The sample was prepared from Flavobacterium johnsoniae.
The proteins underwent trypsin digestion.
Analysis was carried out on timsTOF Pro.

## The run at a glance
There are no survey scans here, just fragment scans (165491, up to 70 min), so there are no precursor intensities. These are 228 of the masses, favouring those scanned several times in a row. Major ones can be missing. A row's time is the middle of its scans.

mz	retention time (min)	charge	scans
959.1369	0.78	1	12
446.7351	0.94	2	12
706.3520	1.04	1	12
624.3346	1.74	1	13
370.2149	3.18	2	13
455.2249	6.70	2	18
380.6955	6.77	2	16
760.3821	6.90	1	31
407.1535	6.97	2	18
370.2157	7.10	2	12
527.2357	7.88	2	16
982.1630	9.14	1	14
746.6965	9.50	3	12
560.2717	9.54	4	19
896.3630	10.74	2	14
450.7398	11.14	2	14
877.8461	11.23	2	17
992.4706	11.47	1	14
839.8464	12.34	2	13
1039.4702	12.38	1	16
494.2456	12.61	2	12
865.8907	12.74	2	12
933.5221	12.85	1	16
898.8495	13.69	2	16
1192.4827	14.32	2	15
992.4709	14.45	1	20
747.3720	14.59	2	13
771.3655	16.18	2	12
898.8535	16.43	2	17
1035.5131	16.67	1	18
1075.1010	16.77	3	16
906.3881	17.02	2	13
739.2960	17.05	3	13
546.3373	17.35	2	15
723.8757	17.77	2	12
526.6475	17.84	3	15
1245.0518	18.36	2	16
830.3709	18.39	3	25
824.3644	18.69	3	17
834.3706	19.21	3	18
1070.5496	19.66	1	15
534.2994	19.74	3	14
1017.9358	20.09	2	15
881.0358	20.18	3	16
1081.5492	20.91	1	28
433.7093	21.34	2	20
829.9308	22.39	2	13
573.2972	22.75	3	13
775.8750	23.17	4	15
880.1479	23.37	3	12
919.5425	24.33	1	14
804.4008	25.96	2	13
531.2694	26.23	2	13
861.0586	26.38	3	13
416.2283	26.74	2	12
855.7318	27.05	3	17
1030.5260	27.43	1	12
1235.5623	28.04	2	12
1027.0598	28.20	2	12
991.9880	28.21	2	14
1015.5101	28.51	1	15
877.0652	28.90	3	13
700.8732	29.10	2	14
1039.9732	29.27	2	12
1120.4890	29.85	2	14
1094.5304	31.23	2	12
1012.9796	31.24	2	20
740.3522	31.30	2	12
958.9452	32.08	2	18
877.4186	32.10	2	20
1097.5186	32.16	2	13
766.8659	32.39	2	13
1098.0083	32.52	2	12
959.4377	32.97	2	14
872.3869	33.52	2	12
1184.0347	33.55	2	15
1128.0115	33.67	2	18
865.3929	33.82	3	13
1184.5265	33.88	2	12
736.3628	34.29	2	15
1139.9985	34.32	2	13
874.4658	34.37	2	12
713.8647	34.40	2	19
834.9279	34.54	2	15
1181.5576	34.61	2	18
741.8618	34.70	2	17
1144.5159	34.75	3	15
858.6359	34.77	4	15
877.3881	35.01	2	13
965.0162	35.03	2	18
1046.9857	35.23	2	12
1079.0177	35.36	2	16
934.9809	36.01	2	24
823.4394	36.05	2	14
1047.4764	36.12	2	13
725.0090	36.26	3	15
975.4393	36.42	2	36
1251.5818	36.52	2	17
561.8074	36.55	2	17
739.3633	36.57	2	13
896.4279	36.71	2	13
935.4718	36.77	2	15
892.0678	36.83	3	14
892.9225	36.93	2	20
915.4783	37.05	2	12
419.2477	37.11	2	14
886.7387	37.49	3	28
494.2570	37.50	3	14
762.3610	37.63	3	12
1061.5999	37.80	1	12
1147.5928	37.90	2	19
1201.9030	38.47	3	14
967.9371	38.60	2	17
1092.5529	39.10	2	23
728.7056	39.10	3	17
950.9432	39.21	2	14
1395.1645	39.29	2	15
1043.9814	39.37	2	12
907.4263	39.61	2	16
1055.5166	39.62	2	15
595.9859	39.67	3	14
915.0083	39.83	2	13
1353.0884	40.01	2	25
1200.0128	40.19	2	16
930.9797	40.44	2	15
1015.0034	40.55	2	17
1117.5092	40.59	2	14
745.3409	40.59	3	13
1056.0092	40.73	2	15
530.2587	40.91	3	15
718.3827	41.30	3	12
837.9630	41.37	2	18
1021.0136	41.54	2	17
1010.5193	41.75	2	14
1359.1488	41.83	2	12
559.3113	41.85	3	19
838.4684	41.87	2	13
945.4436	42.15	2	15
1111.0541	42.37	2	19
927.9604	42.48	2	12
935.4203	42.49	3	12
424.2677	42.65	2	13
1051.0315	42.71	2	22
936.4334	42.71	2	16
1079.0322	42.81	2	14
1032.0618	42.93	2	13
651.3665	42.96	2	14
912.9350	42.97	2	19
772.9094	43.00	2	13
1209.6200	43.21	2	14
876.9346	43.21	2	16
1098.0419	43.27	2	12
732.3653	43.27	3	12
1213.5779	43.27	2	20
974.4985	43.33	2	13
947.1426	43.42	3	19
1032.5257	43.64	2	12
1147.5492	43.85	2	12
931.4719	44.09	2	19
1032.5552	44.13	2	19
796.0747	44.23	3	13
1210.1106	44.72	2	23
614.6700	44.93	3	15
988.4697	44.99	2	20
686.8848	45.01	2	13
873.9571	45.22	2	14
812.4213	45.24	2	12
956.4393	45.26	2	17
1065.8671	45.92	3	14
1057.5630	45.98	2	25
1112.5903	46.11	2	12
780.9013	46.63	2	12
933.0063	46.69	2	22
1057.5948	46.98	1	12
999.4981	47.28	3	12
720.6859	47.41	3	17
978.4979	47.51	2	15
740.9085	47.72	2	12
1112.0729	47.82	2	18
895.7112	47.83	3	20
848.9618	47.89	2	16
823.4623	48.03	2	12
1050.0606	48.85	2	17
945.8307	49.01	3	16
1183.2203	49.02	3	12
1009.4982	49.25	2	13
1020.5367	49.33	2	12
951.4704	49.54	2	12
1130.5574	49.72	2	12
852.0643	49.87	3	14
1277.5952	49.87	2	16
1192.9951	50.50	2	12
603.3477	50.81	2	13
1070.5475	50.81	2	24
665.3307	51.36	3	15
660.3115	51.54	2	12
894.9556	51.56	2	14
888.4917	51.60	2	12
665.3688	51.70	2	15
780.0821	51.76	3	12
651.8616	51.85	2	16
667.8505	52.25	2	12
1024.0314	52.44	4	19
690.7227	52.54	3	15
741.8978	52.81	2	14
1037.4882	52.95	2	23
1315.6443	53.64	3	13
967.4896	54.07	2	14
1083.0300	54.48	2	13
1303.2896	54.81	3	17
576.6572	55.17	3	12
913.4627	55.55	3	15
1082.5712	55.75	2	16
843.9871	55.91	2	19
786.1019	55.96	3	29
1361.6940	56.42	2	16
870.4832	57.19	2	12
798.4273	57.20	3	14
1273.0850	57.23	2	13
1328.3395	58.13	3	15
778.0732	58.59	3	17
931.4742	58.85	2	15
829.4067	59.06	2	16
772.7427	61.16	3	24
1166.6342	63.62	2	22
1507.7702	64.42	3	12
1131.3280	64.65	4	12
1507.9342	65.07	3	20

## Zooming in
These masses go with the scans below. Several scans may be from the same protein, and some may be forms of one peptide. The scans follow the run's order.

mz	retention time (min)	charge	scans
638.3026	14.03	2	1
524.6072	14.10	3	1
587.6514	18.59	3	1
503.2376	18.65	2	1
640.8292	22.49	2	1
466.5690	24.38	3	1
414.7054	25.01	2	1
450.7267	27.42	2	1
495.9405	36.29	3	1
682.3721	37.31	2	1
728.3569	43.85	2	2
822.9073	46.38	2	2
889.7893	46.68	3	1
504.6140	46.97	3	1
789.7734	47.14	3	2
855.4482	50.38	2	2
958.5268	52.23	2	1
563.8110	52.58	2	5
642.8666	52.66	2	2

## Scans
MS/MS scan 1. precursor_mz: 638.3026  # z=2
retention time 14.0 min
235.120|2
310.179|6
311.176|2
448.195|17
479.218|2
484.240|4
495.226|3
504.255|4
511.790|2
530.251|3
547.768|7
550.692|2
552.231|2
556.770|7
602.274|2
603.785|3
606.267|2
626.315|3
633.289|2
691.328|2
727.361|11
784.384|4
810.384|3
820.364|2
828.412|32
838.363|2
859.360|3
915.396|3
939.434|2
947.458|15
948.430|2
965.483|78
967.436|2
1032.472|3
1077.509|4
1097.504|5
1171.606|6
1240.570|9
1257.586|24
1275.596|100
Candidate: YFHTTSTQYK
Confidence: firm, 99%
Identified fragments: 1275.596 [p] | 965.483 [y8] | 828.412 [y7] | 448.195 [b3] | 947.458 [y8-H2O] | 727.361 [y6] | 547.768 [y9-H2O++] | 556.770 [y9++] | 310.179 [y2] | 626.315 [y5] | 810.384 [y7-H2O] | 838.363 [b7] | 820.364 [b7-H2O] | 948.430 [b8-H2O]

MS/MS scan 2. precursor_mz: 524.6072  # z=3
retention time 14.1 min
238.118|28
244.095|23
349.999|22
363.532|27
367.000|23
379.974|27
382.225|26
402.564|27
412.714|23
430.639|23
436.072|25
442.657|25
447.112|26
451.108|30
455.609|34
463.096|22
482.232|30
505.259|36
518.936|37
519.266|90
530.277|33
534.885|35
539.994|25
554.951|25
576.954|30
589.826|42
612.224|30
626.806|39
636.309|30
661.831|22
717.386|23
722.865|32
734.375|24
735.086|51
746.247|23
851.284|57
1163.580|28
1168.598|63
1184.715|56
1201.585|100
Candidate: KLEVDYAKEDHPK
Confidence: speculative, 20%
Could also be: QYIESIFPFSNVK - speculative, 5%; none of these - fair, 75%
Identified fragments (top candidate): 1201.585 [y10] | 518.936 [p-NH3+++] | 530.277 [b9-NH3++] | 412.714 [y7++]

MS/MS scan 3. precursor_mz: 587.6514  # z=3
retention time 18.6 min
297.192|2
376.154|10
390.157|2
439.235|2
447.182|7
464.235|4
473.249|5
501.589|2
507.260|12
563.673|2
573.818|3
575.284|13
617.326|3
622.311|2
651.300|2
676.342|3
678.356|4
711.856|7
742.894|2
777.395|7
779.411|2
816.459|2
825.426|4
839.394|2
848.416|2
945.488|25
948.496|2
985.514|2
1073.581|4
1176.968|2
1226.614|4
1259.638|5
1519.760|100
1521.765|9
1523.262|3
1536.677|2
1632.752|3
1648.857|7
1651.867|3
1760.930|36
Candidate: IKPYDAKPATVNNAMK
Confidence: firm, 99%
Identified fragments: 1519.760 [y14] | 1760.930 [p] | 945.488 [y9] | 575.284 [internal PYDAK] | 507.260 [y14+++] | 711.856 [y13++] | 777.395 [y7] | 473.249 [y9++] | 1259.638 [y12] | 1073.581 [y10] | 464.235 [y9-H2O++] | 676.342 [y6] | 617.326 [b5] | 297.192 [internal AKP] | 848.416 [y8] | 816.459 [b7]

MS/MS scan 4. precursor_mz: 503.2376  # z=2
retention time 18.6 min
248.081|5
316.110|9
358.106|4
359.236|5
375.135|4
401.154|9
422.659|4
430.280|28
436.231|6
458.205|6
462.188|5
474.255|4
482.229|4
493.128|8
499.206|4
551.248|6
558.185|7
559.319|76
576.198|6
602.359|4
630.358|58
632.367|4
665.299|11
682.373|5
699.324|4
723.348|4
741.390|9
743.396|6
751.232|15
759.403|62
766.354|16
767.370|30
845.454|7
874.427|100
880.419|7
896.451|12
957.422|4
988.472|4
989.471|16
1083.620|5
Candidate: MDEAEAIAR
Confidence: firm, 99%
Identified fragments: 874.427 [y8] | 559.319 [y5] | 759.403 [y7] | 630.358 [y6] | 430.280 [y4] | 741.390 [y7-H2O] | 558.185 [b5-H2O] | 576.198 [b5] | 359.236 [y3] | 358.106 [b3-H2O]

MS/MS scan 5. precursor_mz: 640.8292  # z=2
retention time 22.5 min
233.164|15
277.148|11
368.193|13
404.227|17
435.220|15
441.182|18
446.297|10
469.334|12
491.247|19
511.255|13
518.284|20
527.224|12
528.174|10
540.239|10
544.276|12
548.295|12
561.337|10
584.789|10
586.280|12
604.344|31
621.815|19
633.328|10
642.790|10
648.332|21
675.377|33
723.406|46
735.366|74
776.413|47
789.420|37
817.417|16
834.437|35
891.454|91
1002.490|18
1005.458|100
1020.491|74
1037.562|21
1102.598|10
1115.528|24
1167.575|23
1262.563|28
Candidate: LFEGVSSQTGQK
Confidence: firm, 99%
Identified fragments: 891.454 [y9] | 1020.491 [y10] | 735.366 [y7] | 834.437 [y8] | 1167.575 [y11] | 648.332 [y6] | 1002.490 [y10-H2O] | 817.417 [y8-NH3] | 233.164 [a2] | 544.276 [y5-NH3] | 633.328 [b6]
Further peaks fit a co-eluting peptide: YISENALSTQR (2+, m/z 641.32): 404.227 [y3] | 604.344 [y5] | 675.377 [y6] | 789.420 [y7]

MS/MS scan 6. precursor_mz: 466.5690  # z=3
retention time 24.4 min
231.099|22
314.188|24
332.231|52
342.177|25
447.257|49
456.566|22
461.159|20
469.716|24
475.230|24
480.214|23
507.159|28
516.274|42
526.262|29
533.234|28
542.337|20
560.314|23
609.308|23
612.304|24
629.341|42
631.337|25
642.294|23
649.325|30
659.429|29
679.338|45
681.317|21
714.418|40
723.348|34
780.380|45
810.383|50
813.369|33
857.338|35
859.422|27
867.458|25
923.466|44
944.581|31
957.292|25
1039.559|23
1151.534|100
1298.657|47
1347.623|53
Candidate: none found

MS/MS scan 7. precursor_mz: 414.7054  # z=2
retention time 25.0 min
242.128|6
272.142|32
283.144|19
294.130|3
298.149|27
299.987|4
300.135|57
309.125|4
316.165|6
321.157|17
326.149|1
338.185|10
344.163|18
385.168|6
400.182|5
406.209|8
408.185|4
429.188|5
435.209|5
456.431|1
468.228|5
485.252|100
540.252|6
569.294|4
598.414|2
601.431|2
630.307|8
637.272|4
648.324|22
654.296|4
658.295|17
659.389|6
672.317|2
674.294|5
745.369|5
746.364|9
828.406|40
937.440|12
Candidate: unassigned

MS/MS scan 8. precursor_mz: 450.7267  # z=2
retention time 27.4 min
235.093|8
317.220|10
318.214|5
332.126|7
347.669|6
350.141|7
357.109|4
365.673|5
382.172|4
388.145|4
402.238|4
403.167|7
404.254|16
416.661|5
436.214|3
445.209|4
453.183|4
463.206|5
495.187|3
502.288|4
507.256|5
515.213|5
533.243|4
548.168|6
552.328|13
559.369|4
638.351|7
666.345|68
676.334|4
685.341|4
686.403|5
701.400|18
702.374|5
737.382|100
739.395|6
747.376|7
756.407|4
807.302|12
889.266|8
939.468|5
Candidate: YADFSIGK
Confidence: firm, 99%
Identified fragments: 737.382 [y7] | 666.345 [y6] | 404.254 [y4] | 317.220 [y3] | 332.126 [b3-H2O] | 350.141 [b3]

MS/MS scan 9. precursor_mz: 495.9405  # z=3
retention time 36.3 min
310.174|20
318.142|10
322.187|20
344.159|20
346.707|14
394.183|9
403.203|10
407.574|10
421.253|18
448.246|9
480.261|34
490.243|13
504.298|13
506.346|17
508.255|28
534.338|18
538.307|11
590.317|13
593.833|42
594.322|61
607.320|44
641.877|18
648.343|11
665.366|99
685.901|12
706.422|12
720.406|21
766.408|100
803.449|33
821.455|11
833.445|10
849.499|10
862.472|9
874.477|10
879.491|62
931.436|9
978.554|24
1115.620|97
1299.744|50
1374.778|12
Candidate: DALAHVITAGNLYK
Confidence: firm, 99%
Identified fragments: 766.408 [y7] | 665.366 [y6] | 1115.620 [y10] | 879.491 [y8] | 594.322 [y5] | 1299.744 [y12] | 607.320 [b6] | 593.833 [y11++] | 803.449 [b8-H2O] | 508.255 [b5] | 978.554 [y9] | 720.406 [b7] | 344.159 [internal TAGN] | 310.174 [y2] | 322.187 [internal LAH] | 421.253 [internal LAHV] | 490.243 [b5-H2O] | 685.901 [y13++] | 821.455 [b8] | 648.343 [y6-NH3] | 874.477 [b9-H2O] | 862.472 [y8-NH3]

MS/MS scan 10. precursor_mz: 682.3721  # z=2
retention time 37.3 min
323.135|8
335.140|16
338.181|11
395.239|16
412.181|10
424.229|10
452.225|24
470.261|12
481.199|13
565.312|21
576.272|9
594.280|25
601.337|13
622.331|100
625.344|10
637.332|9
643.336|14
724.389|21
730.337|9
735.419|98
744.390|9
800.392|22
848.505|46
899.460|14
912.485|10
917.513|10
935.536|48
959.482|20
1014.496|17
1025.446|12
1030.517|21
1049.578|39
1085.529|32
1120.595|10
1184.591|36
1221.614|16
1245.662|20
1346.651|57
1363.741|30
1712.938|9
Candidate: VGSANSLLGLNYR
Confidence: firm, 99%
Identified fragments: 622.331 [y5] | 735.419 [y6] | 935.536 [y8] | 848.505 [y7] | 1049.578 [y9] | 1363.741 [p] | 452.225 [y3] | 724.389 [b8-H2O] | 565.312 [y4] | 338.181 [y2] | 412.181 [b5-NH3] | 1120.595 [y10] | 917.513 [y8-H2O]

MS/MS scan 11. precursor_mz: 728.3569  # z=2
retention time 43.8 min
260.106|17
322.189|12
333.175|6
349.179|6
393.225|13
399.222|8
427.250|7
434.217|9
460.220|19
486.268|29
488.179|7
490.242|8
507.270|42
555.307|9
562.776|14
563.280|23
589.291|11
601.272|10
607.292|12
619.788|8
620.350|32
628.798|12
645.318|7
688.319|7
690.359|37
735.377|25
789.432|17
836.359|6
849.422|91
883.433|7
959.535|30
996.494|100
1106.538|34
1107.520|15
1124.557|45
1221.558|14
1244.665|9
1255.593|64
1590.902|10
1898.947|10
Candidate: SIMQFNDINAFR
Confidence: firm, 99%
Identified fragments: 996.494 [y8] | 849.422 [y7] | 1255.593 [y10] | 1124.557 [y9] | 507.270 [y4] | 1106.538 [y9-H2O] | 620.350 [y5] | 735.377 [y6] | 460.220 [b4] | 260.106 [internal MQ] | 1107.520 [y9-NH3] | 562.776 [y9++] | 393.225 [y3] | 607.292 [b5] | 322.189 [y2] | 589.291 [b5-H2O] | 619.788 [y10-NH3++] | 490.242 [y4-NH3] | 836.359 [b7]
Further peaks fit a co-eluting peptide: VLADVGLVGFPNAGK (2+, m/z 728.91): 399.222 [b4] | 486.268 [y5] | 690.359 [y7] | 789.432 [y8] | 959.535 [y10] | 1244.665 [y13]

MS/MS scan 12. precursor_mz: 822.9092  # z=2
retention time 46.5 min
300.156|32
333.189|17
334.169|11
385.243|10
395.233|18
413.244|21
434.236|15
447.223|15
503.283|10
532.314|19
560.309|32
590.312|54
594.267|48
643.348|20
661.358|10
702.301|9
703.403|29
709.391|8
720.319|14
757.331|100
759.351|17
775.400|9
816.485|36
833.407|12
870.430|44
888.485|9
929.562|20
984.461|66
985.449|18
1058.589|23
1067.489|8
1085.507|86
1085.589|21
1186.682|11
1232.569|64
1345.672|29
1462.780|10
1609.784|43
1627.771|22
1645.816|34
Candidate: EGLLFTNLYC[Carbamidomethyl]TGTR
Confidence: firm, 99%
Identified fragments: 757.331 [y6] | 1085.507 [y9] | 984.461 [y8] | 1232.569 [y10] | 594.267 [y5] | 300.156 [b3] | 560.309 [b5] | 1345.672 [y11] | 413.244 [b4] | 643.348 [b6-H2O] | 532.314 [a5] | 395.233 [b4-H2O] | 333.189 [y3] | 434.236 [y4] | 385.243 [a4] | 661.358 [b6] | 888.485 [b8] | 775.400 [b7] | 1067.489 [y9-H2O]

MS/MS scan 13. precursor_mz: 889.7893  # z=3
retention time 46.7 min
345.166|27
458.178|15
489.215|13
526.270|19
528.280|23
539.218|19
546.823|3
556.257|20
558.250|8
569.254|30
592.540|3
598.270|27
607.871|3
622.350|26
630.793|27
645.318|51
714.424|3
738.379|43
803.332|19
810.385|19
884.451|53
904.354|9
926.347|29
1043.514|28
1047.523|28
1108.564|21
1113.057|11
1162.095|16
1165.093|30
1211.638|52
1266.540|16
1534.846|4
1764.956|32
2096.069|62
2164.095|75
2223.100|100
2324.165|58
Candidate: unidentified

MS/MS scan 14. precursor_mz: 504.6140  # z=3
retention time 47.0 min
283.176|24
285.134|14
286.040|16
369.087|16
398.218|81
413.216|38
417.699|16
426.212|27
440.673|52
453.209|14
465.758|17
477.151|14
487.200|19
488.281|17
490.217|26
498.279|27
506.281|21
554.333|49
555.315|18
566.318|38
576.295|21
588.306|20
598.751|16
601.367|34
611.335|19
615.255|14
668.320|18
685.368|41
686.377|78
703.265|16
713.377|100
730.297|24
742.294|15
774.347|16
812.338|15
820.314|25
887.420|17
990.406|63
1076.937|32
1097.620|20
Candidate: FHIPAFIMGPGVPK via the M+1 peak
Confidence: good, 90%
Identified fragments: 713.377 [b6] | 398.218 [b3] | 686.377 [y7 iso1] | 554.333 [y6] | 685.368 [y7] | 498.279 [p-H2O+++] | 285.134 [b2]

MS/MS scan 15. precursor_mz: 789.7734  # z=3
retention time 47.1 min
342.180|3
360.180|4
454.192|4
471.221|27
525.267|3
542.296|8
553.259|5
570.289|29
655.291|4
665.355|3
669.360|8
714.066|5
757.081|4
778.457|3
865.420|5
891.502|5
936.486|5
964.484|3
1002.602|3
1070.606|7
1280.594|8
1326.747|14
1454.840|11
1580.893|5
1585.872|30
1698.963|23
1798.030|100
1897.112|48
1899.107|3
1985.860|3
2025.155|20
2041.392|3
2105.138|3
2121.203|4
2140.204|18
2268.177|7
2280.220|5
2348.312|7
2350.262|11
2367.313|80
Candidate: VENQVVIMQPNLKPLQFEIK
Confidence: good, 90%
Identified fragments: 1798.030 [y15] | 2367.313 [p] | 1897.112 [y16] | 1585.872 [y13] | 570.289 [b5] | 471.221 [b4] | 1698.963 [y14] | 2025.155 [y17] | 1454.840 [y12] | 542.296 [a5] | 669.360 [b6] | 553.259 [b5-NH3] | 2121.203 [y18-H2O] | 454.192 [b4-NH3] | 342.180 [internal NQV] | 1002.602 [y8]

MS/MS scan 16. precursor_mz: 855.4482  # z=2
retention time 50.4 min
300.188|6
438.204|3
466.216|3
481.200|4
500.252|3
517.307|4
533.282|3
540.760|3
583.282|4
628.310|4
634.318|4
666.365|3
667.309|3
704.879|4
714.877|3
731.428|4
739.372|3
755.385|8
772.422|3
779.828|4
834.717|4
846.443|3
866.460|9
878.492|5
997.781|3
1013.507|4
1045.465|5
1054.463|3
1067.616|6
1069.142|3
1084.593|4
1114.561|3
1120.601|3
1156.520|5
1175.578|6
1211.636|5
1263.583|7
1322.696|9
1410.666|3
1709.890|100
Candidate: LGNSQQGFFTLADALK
Confidence: good, 90%
Identified fragments: 1709.890 [p] | 1175.578 [b11-H2O] | 878.492 [y8] | 517.307 [y5] | 628.310 [b6] | 731.428 [y7] | 533.282 [y10-NH3++] | 846.443 [p-H2O++] | 667.309 [b7-H2O] | 500.252 [b5]

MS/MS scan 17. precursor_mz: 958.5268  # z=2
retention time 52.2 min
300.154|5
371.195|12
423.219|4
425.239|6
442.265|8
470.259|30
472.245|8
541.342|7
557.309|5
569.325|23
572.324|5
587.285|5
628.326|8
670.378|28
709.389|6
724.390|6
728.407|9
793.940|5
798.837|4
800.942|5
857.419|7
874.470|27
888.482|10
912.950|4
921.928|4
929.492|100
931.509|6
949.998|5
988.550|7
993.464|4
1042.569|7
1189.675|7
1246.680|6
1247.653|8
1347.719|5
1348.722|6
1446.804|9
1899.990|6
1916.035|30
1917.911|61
Candidate: GIEAVVTGFLPSPSESVVK
Confidence: good, 90%
Identified fragments: 929.492 [y9] | 1916.035 [p] | 470.259 [b5] | 670.378 [b7] | 874.470 [b9] | 569.325 [b6] | 371.195 [b4] | 1446.804 [y14] | 442.265 [a5] | 1042.569 [y10] | 1246.680 [y12] | 1348.722 [y13 iso1] | 709.389 [b8-H2O] | 1347.719 [y13] | 300.154 [b3] | 949.998 [p-NH3++]

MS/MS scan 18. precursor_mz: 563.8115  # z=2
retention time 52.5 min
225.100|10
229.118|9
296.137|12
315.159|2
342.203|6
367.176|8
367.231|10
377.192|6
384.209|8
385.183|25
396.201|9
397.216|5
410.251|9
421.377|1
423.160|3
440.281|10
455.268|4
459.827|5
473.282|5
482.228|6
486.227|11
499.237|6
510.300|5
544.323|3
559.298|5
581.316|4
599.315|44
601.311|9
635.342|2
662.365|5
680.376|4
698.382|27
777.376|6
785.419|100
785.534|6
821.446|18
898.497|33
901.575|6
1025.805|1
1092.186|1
Candidate: IDLKNC[Carbamidomethyl]HVK
Confidence: fair, 70%
Could also be: none of these - speculative, 30%
Identified fragments: 785.419 [y6] | 898.497 [y7] | 229.118 [b2] | 342.203 [b3]

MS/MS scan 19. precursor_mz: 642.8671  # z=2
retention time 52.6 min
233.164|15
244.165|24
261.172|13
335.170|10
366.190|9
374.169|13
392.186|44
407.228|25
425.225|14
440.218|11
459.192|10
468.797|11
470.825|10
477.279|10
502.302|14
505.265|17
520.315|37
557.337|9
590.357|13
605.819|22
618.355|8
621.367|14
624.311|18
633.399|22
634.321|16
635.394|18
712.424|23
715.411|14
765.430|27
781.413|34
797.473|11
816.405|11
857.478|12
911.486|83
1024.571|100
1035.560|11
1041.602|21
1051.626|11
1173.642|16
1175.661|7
Candidate: IFLDYLIYPK
Confidence: firm, 99%
Identified fragments: 1024.571 [y8] | 911.486 [y7] | 520.315 [y4] | 407.228 [y3] | 244.165 [y2] | 633.399 [y5] | 505.265 [internal LDYL] | 634.321 [b5-H2O] | 233.164 [a2] | 502.302 [y4-H2O]

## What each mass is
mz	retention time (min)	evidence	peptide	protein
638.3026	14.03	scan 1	YFHTTSTQYK	Sulfatase (A5F9U6)
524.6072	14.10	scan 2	KLEVDYAKEDHPK (only a guess)	a variant or close relative of Membrane assembly protein AsmA (A0A1J7CEF2), if the peptide is right
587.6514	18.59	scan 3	IKPYDAKPATVNNAMK	Sulfatase (A5F9U6)
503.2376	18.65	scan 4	MDEAEAIAR	Sulfatase (A5F9U6)
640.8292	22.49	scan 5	LFEGVSSQTGQK	Membrane assembly protein AsmA (A0A1J7CEF2)
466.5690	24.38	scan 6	unknown	-
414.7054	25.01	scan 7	unknown	-
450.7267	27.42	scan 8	YADFSIGK	Sulfatase (A5F9U6)
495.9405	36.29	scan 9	DALAHVITAGNLYK	Sulfatase (A5F9U6)
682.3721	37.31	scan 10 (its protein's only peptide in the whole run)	VGSANSLLGLNYR	fjo14 (rests on one peptide)
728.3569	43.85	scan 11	SIMQFNDINAFR	Sulfatase (A5F9U6)
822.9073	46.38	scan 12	EGLLFTNLYC[Carbamidomethyl]TGTR	Sulfatase (A5F9U6)
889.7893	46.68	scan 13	unknown	-
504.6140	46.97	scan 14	FHIPAFIMGPGVPK via the M+1 peak	Sulfatase (A5F9U6)
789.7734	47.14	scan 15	VENQVVIMQPNLKPLQFEIK	Sulfatase (A5F9U6)
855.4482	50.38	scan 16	LGNSQQGFFTLADALK	Sulfatase (A5F9U6)
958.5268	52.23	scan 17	GIEAVVTGFLPSPSESVVK	Sulfatase (A5F9U6)
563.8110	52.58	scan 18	IDLKNC[Carbamidomethyl]HVK (uncertain)	Membrane assembly protein AsmA (A0A1J7CEF2), if the peptide is right
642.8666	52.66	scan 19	IFLDYLIYPK	Sulfatase (A5F9U6)

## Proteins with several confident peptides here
- Scans 1, 3, 4, 8, 9, 11, 12, 14, 15, 16, 17 and 19: 12 peptides of Sulfatase (Fjoh_5023, A5F9U6). These scans cover residues 115-124, 159-168, 238-246, 312-325, 329-363, 456-479, 516-529, 574-605 and 622-635 of its 646 residues.